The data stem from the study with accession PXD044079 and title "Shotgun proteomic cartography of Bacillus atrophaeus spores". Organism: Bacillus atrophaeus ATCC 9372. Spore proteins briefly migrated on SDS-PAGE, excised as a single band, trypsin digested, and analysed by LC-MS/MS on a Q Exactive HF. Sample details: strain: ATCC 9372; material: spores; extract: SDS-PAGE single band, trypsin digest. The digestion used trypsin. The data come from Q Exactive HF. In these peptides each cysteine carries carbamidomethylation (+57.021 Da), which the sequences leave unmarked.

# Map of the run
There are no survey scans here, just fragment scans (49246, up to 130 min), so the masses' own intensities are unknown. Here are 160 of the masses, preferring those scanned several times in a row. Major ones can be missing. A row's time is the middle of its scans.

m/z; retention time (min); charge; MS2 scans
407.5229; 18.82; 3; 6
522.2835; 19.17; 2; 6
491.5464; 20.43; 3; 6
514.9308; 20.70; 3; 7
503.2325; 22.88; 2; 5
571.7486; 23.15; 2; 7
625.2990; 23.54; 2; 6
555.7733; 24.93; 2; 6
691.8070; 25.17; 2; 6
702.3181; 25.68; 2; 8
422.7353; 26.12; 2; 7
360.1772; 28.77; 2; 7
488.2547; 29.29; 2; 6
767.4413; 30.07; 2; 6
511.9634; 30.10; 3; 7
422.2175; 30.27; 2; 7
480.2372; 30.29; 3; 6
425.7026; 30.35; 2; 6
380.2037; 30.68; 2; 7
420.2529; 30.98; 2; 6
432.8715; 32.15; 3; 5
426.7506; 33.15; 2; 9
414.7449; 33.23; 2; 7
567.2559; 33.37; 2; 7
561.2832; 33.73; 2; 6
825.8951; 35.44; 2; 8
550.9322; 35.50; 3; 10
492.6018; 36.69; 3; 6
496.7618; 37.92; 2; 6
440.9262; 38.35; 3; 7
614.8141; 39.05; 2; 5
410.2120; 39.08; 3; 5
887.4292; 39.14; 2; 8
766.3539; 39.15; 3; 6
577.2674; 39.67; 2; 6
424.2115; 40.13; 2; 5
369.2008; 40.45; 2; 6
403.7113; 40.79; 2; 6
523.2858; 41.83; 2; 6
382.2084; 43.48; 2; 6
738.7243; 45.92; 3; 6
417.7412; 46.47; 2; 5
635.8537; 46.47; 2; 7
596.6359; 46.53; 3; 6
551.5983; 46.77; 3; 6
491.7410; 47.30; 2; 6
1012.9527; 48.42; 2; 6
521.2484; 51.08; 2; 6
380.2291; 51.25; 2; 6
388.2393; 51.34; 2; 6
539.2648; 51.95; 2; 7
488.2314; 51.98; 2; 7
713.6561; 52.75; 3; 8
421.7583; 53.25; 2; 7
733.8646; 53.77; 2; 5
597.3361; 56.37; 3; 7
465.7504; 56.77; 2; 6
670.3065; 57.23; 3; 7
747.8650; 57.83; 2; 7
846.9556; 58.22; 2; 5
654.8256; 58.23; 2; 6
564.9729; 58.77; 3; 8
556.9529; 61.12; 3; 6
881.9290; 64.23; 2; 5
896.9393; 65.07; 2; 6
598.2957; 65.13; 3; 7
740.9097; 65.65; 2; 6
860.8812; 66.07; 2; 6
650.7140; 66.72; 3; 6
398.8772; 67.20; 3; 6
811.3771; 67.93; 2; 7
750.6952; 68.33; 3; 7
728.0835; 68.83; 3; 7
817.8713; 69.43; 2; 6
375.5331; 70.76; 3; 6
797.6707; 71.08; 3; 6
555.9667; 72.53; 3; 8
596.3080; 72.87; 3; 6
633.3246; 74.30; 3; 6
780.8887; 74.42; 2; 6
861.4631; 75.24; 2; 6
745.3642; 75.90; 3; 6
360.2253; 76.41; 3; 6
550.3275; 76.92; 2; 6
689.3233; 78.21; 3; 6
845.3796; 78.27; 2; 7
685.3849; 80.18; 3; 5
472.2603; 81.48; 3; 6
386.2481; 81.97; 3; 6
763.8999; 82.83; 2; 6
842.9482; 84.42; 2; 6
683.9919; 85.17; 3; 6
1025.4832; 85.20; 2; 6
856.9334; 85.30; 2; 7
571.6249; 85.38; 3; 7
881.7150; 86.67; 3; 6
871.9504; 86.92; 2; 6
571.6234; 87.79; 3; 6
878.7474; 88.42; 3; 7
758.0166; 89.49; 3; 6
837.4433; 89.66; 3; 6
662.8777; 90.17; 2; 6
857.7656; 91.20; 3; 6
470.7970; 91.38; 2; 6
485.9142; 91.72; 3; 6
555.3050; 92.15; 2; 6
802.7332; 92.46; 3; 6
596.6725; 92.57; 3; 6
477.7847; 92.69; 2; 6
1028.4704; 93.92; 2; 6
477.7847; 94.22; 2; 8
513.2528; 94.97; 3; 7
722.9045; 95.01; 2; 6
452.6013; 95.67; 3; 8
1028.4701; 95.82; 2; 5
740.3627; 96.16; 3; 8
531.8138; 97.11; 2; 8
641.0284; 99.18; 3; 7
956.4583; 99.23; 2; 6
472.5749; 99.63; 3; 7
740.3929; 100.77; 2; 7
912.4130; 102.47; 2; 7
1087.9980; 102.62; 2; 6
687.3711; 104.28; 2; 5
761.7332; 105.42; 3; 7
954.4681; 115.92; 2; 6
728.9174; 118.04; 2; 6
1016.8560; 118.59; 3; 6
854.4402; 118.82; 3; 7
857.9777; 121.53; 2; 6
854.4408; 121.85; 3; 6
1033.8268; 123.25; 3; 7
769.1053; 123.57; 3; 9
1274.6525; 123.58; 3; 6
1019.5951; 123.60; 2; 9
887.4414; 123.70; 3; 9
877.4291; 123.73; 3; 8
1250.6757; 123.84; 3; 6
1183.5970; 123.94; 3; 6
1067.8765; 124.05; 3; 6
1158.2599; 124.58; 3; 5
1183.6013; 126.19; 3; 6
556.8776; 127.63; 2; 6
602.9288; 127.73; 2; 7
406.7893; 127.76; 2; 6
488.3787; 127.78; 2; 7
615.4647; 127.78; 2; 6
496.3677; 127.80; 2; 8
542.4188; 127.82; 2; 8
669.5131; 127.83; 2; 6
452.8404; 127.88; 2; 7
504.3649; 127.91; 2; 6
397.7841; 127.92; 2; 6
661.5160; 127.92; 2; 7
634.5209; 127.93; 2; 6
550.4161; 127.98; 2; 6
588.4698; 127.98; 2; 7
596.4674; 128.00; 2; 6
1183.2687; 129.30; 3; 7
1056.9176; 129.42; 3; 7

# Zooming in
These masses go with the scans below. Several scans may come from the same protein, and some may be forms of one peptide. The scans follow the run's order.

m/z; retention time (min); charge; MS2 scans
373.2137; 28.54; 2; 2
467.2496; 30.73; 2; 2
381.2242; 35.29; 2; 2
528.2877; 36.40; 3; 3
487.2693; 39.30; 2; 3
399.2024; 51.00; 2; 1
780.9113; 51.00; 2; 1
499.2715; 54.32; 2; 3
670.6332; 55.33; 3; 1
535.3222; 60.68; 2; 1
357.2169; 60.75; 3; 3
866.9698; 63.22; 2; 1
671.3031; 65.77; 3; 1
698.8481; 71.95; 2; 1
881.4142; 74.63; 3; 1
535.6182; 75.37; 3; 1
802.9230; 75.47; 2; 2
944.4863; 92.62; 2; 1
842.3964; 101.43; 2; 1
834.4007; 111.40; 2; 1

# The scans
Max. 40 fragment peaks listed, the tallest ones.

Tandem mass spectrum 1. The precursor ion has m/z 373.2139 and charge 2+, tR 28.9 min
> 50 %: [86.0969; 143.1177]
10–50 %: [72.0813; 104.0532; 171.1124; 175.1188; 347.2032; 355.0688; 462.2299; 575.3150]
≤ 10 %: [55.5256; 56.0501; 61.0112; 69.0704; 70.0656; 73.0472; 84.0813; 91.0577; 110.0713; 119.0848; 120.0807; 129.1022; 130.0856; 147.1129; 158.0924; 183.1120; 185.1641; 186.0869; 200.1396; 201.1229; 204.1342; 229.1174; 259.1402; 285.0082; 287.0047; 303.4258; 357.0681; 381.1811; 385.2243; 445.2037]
Best hit: AVIDATR
How sure: confident, 98%
Other contenders: none in contention
Protein: Cell shape-determining protein MreB (mreB, A0ABN3ZG78)
Peak identities: {"72.0813": "imm V", "86.0969": "imm L/I", "143.1177": "a2", "158.0924": "y1-NH3", "171.1124": "b2", "175.1188": "y1", "201.1229": "ID-CO internal", "229.1174": "ID internal", "259.1402": "y2-NH3", "347.2032": "y3", "445.2037": "y4-NH3", "462.2299": "y4", "575.3150": "y5"}

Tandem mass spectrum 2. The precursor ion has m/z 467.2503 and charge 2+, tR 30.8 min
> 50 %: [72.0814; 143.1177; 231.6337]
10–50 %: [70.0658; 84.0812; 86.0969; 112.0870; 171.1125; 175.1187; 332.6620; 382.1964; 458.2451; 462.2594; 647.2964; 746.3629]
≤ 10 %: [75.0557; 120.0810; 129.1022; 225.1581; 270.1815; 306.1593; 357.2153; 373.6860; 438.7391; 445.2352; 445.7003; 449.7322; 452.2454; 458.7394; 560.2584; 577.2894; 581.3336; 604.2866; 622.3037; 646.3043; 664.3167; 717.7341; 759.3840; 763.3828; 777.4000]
Best hit: GIVSDMRR
How sure: confident, 99%
Other contenders: none in contention
Protein: DUF2278 family protein (BATR1942_13790, A0ABM5M0W9)
Peak identities: {"72.0814": "imm V", "86.0969": "imm L/I", "112.0870": "imm R-NH3", "143.1177": "a2", "171.1125": "b2", "175.1187": "y1", "270.1815": "b3", "332.6620": "y5^2", "357.2153": "b4", "373.6860": "y6-NH3^2", "382.1964": "y6^2", "438.7391": "y7^2", "445.2352": "y3-NH3", "458.2451": "parent-H2O^2", "458.7394": "parent-NH3^2", "462.2594": "y3", "560.2584": "y4-NH3", "577.2894": "y4", "646.3043": "y5-H2O", "647.2964": "y5-NH3", "664.3167": "y5", "746.3629": "y6-NH3", "759.3840": "b7", "763.3828": "y6"}

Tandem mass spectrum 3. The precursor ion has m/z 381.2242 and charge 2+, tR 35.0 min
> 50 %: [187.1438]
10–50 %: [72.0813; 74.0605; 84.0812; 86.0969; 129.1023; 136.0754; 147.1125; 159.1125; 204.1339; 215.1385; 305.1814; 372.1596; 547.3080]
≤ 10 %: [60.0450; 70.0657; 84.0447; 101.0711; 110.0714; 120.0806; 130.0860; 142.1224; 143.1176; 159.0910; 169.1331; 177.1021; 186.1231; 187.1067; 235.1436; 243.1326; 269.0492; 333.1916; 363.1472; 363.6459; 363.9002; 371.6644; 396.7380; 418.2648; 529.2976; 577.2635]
Best hit: TIEITGK
How sure: confident, 99%
Other contenders: none in contention
Protein: Cell shape-determining protein MreB (mreB, A0ABN3ZG78)
Peak identities: {"74.0605": "a1", "84.0447": "imm E-H2O", "84.0812": "imm K-NH3", "86.0969": "imm L/I", "129.1023": "y1-H2O", "130.0860": "y1-NH3", "147.1125": "y1", "186.1231": "y2-H2O", "187.1067": "y2-NH3", "187.1438": "a2", "204.1339": "y2", "215.1385": "b2", "243.1326": "IE internal", "305.1814": "y3", "418.2648": "y4", "529.2976": "y5-H2O", "547.3080": "y5"}

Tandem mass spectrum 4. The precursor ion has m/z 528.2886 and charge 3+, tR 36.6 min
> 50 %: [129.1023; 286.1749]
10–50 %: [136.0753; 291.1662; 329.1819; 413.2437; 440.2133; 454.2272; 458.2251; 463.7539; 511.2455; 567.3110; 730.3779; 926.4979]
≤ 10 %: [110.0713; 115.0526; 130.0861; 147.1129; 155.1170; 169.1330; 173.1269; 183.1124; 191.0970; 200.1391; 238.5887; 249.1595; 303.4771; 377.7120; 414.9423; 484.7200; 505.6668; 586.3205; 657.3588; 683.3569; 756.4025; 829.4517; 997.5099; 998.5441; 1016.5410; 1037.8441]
Best hit: AKEEKAPVYIYGSK
How sure: confident, 99%
Other contenders: none in contention
Protein: DUF2278 family protein (BATR1942_13790, A0ABM5M0W9)
Peak identities: {"129.1023": "y1-H2O", "130.0861": "y1-NH3", "136.0753": "imm Y", "147.1129": "y1", "183.1124": "b2-NH3", "200.1391": "b2", "291.1662": "y3", "329.1819": "b3", "377.7120": "b7^2", "440.2133": "b4-H2O", "454.2272": "y4", "458.2251": "b4", "463.7539": "y8^2", "567.3110": "y5", "586.3205": "b5", "657.3588": "b6", "683.3569": "y12-H2O^2", "730.3779": "y6", "756.4025": "y13^2", "829.4517": "y7", "926.4979": "y8", "1016.5410": "b9"}

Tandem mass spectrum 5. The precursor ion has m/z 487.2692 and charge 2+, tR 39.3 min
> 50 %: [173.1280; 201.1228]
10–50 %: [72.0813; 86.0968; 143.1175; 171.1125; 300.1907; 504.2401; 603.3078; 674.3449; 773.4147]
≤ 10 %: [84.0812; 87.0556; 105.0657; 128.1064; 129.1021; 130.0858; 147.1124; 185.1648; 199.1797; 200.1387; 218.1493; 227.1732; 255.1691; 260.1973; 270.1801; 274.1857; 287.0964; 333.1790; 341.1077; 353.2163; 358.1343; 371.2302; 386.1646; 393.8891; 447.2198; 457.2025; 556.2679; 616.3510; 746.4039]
Best hit: SIVAVGNDAK
How sure: confident, 99%
Other contenders: none in contention
Protein: Cell shape-determining protein MreB (mreB, A0ABN3ZG78)
Peak identities: {"72.0813": "imm V", "84.0812": "imm K-NH3", "86.0968": "imm L/I", "87.0556": "imm N", "129.1021": "y1-H2O", "130.0858": "y1-NH3", "143.1175": "VA-CO internal", "147.1124": "y1", "171.1125": "VA internal", "173.1280": "a2", "200.1387": "y2-H2O", "201.1228": "b2", "218.1493": "y2", "270.1801": "VAV internal", "287.0964": "GND internal", "300.1907": "b3", "333.1790": "y3", "353.2163": "b4-H2O", "358.1343": "GNDA internal", "371.2302": "b4", "386.1646": "VGND internal", "447.2198": "y4", "504.2401": "y5", "603.3078": "y6", "674.3449": "y7", "773.4147": "y8"}

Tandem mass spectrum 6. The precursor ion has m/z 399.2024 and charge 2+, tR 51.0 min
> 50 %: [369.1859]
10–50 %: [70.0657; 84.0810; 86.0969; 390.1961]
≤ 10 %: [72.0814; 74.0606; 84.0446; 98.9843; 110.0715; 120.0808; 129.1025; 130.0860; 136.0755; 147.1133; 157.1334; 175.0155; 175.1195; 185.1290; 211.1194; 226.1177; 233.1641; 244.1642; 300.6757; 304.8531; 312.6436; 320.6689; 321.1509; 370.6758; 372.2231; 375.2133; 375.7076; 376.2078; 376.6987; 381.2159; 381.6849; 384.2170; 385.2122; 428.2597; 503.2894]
Best hit: M(ox)FGIGTR
How sure: probable, 85%
Other contenders: none in contention
Protein: Cell shape-determining protein MreB (mreB, A0ABN3ZG78)
Peak identities: {"74.0606": "imm T", "86.0969": "imm L/I", "120.0808": "imm F", "175.1195": "y1", "390.1961": "parent-H2O^2", "428.2597": "y4-H2O", "503.2894": "y5"}

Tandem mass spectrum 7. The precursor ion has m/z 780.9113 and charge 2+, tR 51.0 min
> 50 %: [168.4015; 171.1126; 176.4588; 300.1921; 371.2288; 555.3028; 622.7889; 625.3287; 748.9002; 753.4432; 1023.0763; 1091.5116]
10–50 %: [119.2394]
Compared with scan 5, this peptide measures about 587.28 Da heavier. The peaks in common include that scan's b3 and b4. Moved by the same mass: that scan's y5 to 1091.5116 (y10 here).
Best hit: SIVAVGNDAKNM(ox)IGR
How sure: possible, 60%
Other contenders: none in contention
Protein: Cell shape-determining protein MreB (mreB, A0ABN3ZG78), if the peptide is right
Peak identities: {"300.1921": "b3", "371.2288": "b4", "1091.5116": "y10"}

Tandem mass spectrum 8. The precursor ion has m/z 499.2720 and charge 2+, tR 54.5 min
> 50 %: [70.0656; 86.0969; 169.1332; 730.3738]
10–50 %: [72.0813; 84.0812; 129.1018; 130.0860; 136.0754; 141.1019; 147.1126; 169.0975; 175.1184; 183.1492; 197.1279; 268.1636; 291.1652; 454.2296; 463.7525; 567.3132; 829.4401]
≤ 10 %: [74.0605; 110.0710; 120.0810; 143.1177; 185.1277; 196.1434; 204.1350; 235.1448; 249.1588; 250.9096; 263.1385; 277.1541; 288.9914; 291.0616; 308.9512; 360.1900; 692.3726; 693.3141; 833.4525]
Compared with scan 4, the neutral mass is about 585.31 Da lighter. The peaks in common include that scan's y1, y3, y4, y5, y6, y7 and y8^2.
Best hit: APVYIYGSK
How sure: confident, 99%
Other contenders: none in contention
Protein: DUF2278 family protein (BATR1942_13790, A0ABM5M0W9)
Peak identities: {"70.0656": "imm P", "72.0813": "imm V", "84.0812": "imm K-NH3", "86.0969": "imm L/I", "129.1018": "y1-H2O", "130.0860": "y1-NH3", "136.0754": "imm Y", "141.1019": "a2", "147.1126": "y1", "169.0975": "b2", "169.1332": "PV-CO internal", "197.1279": "PV internal", "235.1448": "VY-CO internal", "249.1588": "YI-CO internal", "263.1385": "VY internal", "268.1636": "b3", "277.1541": "YI internal", "291.1652": "y3", "360.1900": "PVY internal", "454.2296": "y4", "463.7525": "y8^2", "567.3132": "y5", "730.3738": "y6", "829.4401": "y7"}

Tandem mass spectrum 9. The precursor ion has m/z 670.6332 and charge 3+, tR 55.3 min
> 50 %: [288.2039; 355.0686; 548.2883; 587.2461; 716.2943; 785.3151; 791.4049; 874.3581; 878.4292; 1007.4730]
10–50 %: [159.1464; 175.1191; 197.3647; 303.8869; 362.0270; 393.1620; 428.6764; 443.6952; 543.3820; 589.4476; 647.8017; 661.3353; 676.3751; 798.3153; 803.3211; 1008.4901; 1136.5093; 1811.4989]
Best hit: M(ox)EIGSAE(-h2o)SAEESDKMEIR
How sure: possible, 45%
Other contenders: M(ox)E(-h2o)IGSAESAEESDKMEIR - unlikely, 20%; M(ox)EIGS(-h2o)AESAEESDKMEIR - unlikely, 15%
Localization is not certain.
Protein: Cell shape-determining protein MreB (mreB, A0ABN3ZG78)
Peak identities for the first candidate: {"175.1191": "y1", "288.2039": "y2", "548.2883": "y4", "587.2461": "b6-H2O", "647.8017": "y11^2", "676.3751": "y5", "716.2943": "b7", "785.3151": "b8-H2O", "791.4049": "y6", "803.3211": "b8", "874.3581": "b9", "878.4292": "y7", "1007.4730": "y8", "1136.5093": "y9"}

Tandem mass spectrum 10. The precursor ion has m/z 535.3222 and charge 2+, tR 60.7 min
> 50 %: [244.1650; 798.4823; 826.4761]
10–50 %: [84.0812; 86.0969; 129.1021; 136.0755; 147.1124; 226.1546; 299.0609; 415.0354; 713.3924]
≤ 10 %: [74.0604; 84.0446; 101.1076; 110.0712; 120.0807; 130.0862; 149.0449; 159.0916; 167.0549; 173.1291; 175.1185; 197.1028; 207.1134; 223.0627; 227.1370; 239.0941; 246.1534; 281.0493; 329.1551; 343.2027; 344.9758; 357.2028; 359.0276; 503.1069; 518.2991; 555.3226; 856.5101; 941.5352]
Best hit: GRDLLTGLPK
How sure: confident, 99%
Other contenders: none in contention
Protein: Cell shape-determining protein MreB (mreB, A0ABN3ZG78)
Peak identities: {"74.0604": "imm T", "84.0812": "imm K-NH3", "86.0969": "imm L/I", "101.1076": "imm K", "129.1021": "y1-H2O", "130.0862": "y1-NH3", "147.1124": "y1", "197.1028": "b2-NH3", "226.1546": "y2-H2O", "227.1370": "y2-NH3", "244.1650": "y2", "329.1551": "b3", "357.2028": "b7^2", "555.3226": "b5", "713.3924": "b7", "798.4823": "a8", "826.4761": "b8", "856.5101": "y8"}

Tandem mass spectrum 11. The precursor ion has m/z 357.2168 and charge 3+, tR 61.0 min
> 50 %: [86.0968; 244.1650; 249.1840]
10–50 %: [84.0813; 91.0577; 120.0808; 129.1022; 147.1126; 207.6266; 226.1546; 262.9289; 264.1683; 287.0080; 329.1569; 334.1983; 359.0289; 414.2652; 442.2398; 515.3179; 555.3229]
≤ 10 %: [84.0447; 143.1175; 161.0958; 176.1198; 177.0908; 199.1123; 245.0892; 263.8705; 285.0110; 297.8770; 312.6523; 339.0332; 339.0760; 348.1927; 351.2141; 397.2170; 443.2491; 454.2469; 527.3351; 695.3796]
The same neutral mass as scan 10, at another charge and at about the same time. Shared peaks include that scan's b3, b5, y1 and y2.
Best hit: GRDLLTGLPK
How sure: confident, 99%
Other contenders: none in contention
Protein: Cell shape-determining protein MreB (mreB, A0ABN3ZG78)
Peak identities: {"84.0813": "imm K-NH3", "86.0968": "imm L/I", "129.1022": "y1-H2O", "147.1126": "y1", "226.1546": "y2-H2O", "244.1650": "y2", "329.1569": "b3", "348.1927": "b7-H2O^2", "351.2141": "parent-H2O^3", "442.2398": "b4", "443.2491": "DLLT internal", "515.3179": "y5", "555.3229": "b5", "695.3796": "b7-H2O"}

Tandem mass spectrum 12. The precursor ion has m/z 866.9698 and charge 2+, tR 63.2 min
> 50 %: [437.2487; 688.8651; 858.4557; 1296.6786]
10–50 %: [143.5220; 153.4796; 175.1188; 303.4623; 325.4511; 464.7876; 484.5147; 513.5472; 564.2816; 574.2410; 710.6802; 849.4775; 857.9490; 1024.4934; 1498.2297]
Best hit: KIDAANRDLALDYVR
How sure: probable, 90%
Other contenders: none in contention
Protein: DUF2278 family protein (BATR1942_13790, A0ABM5M0W9)
Peak identities: {"175.1188": "y1", "437.2487": "y3", "688.8651": "y12^2", "849.4775": "y7", "858.4557": "parent-NH3^2", "1296.6786": "b12"}

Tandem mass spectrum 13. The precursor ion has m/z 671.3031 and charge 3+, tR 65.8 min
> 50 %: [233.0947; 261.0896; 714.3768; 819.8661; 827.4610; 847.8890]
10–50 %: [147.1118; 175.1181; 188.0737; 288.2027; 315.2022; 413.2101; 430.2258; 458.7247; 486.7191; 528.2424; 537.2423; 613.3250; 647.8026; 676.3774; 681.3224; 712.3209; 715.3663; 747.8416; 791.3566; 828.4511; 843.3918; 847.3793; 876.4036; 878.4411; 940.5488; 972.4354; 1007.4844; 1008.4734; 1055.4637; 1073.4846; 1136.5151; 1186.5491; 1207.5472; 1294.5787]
Best hit: MEIGSAESAEESDKMEIR
How sure: confident, 99%
Other contenders: none in contention
Protein: Cell shape-determining protein MreB (mreB, A0ABN3ZG78)
Peak identities: {"175.1181": "y1", "233.0947": "a2", "261.0896": "b2", "288.2027": "y2", "647.8026": "y11^2", "676.3774": "y5", "712.3209": "y12^2", "747.8416": "y13^2", "791.3566": "y14^2", "819.8661": "y15^2", "876.4036": "y16^2", "878.4411": "y7", "1007.4844": "y8", "1136.5151": "y9", "1207.5472": "y10", "1294.5787": "y11"}
Looks chimeric with: TDLRGGDQETLLTSIHEK, charge 3, m/z 671.68; its peaks: y1 147.1118, y5 613.3250, y6 714.3768, y7 827.4610, b8 843.3918, y8 940.5488, b9 972.4354, b10 1073.4846

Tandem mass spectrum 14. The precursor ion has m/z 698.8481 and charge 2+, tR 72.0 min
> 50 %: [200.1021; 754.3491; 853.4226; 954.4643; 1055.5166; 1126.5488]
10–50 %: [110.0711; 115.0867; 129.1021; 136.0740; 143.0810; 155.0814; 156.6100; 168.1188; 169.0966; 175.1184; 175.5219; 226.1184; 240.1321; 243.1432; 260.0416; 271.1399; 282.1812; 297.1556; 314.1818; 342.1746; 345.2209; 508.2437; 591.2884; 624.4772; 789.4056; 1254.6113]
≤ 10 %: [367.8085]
Best hit: AAGAATTVYMDVAR
How sure: confident, 99%
Other contenders: none in contention
Protein: ABC transporter binding lipoprotein (BATR1942_20350, A0ABN3ZGQ5)
Peak identities: {"115.0867": "a2", "136.0740": "imm Y", "143.0810": "b2", "175.1184": "y1", "200.1021": "b3", "243.1432": "a4", "271.1399": "b4", "314.1818": "a5", "342.1746": "b5", "345.2209": "y3", "591.2884": "y5", "754.3491": "y6", "853.4226": "y7", "954.4643": "y8", "1055.5166": "y9", "1126.5488": "y10", "1254.6113": "y12"}

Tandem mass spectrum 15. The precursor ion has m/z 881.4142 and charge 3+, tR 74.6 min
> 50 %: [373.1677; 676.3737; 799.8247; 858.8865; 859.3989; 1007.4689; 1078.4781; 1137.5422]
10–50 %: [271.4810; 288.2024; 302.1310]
Best hit: TAEAIKM(ox)EIGSAESAEESDKMEIR selected as M+1
How sure: probable, 90%
Other contenders: none in contention
Protein: Cell shape-determining protein MreB (mreB, A0ABN3ZG78)
Peak identities: {"288.2024": "y2", "302.1310": "b3", "373.1677": "b4", "676.3737": "y5", "1007.4689": "y8", "1078.4781": "y19^2"}

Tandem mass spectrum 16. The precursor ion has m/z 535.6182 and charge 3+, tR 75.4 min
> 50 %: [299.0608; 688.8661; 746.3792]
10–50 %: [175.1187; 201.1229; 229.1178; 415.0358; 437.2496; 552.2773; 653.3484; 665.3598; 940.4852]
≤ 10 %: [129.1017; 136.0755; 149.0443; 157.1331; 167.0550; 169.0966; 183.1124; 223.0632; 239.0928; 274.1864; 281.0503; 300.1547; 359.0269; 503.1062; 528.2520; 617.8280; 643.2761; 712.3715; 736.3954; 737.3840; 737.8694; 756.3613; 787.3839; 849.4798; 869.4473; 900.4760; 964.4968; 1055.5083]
Relative to scan 12, the neutral mass is about 128.09 Da lighter. Recurring here: that scan's y1, y3, y7 and y12^2.
Best hit: IDAANRDLALDYVR
How sure: confident, 99%
Other contenders: none in contention
Protein: DUF2278 family protein (BATR1942_13790, A0ABM5M0W9)
Peak identities: {"136.0755": "imm Y", "175.1187": "y1", "201.1229": "a2", "229.1178": "b2", "274.1864": "y2", "300.1547": "b3", "437.2496": "y3", "552.2773": "y4", "617.8280": "y10^2", "653.3484": "y11^2", "665.3598": "y5", "688.8661": "y12^2", "736.3954": "y6", "737.8694": "y13-NH3^2", "746.3792": "y13^2", "756.3613": "b7", "849.4798": "y7", "869.4473": "b8", "940.4852": "b9"}

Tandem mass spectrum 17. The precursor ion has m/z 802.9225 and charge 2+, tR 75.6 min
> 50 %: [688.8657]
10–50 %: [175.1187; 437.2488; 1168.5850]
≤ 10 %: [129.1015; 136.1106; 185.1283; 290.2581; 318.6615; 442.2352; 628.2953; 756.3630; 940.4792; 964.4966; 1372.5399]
The same neutral mass as scan 16, at another charge and at about the same time. The peaks in common include scan 16's b7, b9, y1, y3 and y12^2.
Best hit: IDAANRDLALDYVR
How sure: probable, 90%
Other contenders: none in contention
Protein: DUF2278 family protein (BATR1942_13790, A0ABM5M0W9)
Peak identities: {"175.1187": "y1", "185.1283": "LA internal", "437.2488": "y3", "688.8657": "y12^2", "756.3630": "b7", "940.4792": "b9", "964.4966": "y8", "1168.5850": "b11"}

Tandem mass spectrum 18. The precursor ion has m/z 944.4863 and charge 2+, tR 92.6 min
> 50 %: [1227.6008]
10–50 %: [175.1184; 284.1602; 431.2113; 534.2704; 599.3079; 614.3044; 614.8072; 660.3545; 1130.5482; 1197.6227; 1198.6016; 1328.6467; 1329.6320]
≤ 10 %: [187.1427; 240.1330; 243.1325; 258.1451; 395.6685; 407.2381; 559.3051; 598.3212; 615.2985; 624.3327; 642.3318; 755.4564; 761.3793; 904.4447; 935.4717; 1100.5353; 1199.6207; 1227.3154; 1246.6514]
Best hit: STLEKTPPELAADIMDR selected as M+1
How sure: probable, 90%
Other contenders: none in contention
Protein: Cell shape-determining protein MreB (mreB, A0ABN3ZG78)
Peak identities: {"175.1184": "y1", "240.1330": "EK-H2O internal", "243.1325": "LE internal", "258.1451": "EK internal", "284.1602": "b3-H2O", "431.2113": "b4", "534.2704": "y4", "559.3051": "b5", "614.3044": "y11^2", "614.8072": "y11^2 iso1", "660.3545": "b6", "904.4447": "y8", "935.4717": "parent-NH3^2", "1130.5482": "y10", "1227.6008": "y11", "1328.6467": "y12"}

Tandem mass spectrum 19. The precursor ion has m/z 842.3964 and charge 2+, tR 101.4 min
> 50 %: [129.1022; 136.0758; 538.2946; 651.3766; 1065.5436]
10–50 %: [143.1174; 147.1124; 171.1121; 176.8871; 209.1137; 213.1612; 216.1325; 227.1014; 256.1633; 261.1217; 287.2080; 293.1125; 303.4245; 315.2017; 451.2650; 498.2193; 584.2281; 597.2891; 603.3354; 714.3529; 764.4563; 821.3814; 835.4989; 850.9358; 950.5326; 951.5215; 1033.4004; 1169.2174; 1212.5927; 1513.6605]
Best hit: VAGDEM(ox)DDAIISYIR
How sure: confident, 99%
Other contenders: none in contention
Protein: Cell shape-determining protein MreB (mreB, A0ABN3ZG78)
Peak identities: {"136.0758": "imm Y", "143.1174": "a2", "171.1121": "b2", "451.2650": "y3", "538.2946": "y4", "651.3766": "y5", "764.4563": "y6", "835.4989": "y7", "950.5326": "y8", "1033.4004": "b10", "1065.5436": "y9", "1212.5927": "y10", "1513.6605": "y13"}

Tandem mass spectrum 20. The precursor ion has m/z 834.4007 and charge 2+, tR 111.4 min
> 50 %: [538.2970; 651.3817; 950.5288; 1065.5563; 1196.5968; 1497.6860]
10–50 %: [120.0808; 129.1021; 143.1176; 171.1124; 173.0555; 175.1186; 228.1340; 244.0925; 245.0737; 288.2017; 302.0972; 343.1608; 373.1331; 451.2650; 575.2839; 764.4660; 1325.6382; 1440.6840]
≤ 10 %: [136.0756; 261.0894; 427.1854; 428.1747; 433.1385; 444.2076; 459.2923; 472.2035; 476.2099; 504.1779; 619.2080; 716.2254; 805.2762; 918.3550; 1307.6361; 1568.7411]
Against scan 19, this peptide measures about 15.99 Da lighter. Shared peaks include that scan's b2, y3, y4, y5, y6, y8 and y9. Moved by the same mass: that scan's y10 to 1196.5968, y13 to 1497.6860.
Best hit: VAGDEMDDAIISYIR
How sure: confident, 99%
Other contenders: none in contention
Protein: Cell shape-determining protein MreB (mreB, A0ABN3ZG78)
Peak identities: {"136.0756": "imm Y", "143.1176": "a2", "171.1124": "b2", "173.0555": "GD internal", "175.1186": "y1", "228.1340": "b3", "244.0925": "AGD internal", "261.0894": "EM internal", "288.2017": "y2", "302.0972": "GDE internal", "343.1608": "b4", "373.1331": "AGDE internal", "433.1385": "GDEM internal", "444.2076": "a5", "451.2650": "y3", "472.2035": "b5", "538.2970": "y4", "651.3817": "y5", "764.4660": "y6", "950.5288": "y8", "1065.5563": "y9", "1196.5968": "y10", "1307.6361": "y11-H2O", "1325.6382": "y11", "1497.6860": "y13"}

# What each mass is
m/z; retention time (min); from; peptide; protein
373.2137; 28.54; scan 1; AVIDATR; mreB
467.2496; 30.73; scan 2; GIVSDMRR; DUF2278 family protein (A0ABM5M0W9)
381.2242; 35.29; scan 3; TIEITGK; mreB
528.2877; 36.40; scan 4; AKEEKAPVYIYGSK; DUF2278 family protein (A0ABM5M0W9)
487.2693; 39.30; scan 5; SIVAVGNDAK; mreB
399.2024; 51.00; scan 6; M(ox)FGIGTR; mreB
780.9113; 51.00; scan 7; SIVAVGNDAKNM(ox)IGR (uncertain); mreB, if the peptide is right
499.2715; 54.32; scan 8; APVYIYGSK; DUF2278 family protein (A0ABM5M0W9)
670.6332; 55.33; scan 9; M(ox)EIGSAE(-h2o)SAEESDKMEIR (site uncertain); mreB
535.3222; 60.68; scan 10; GRDLLTGLPK; mreB
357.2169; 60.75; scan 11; GRDLLTGLPK; mreB
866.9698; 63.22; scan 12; KIDAANRDLALDYVR; DUF2278 family protein (A0ABM5M0W9)
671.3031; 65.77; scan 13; MEIGSAESAEESDKMEIR; mreB
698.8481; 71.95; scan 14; AAGAATTVYMDVAR; ABC transporter binding lipoprotein (A0ABN3ZGQ5)
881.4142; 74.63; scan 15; TAEAIKM(ox)EIGSAESAEESDKMEIR selected as M+1; mreB
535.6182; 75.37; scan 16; IDAANRDLALDYVR; DUF2278 family protein (A0ABM5M0W9)
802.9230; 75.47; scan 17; IDAANRDLALDYVR; DUF2278 family protein (A0ABM5M0W9)
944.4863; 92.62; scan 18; STLEKTPPELAADIMDR selected as M+1; mreB
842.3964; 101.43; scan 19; VAGDEM(ox)DDAIISYIR; mreB
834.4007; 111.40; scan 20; VAGDEMDDAIISYIR; mreB

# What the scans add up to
- Scans 1, 3, 5, 6, 9, 10, 11, 13, 15, 18, 19 and 20: 9 peptides of Cell shape-determining protein MreB (mreB, A0ABN3ZG78). These scans cover residues 1-7, 43-52, 118-124, 182-196, 207-247 and 266-282 of its 337 residues. Scan 7 may belong here too.
- Scans 2, 4, 8, 12, 16 and 17: 5 peptides of DUF2278 family protein (BATR1942_13790, A0ABM5M0W9). These scans cover residues 11-18, 79-93 and 127-140 of its 225 residues.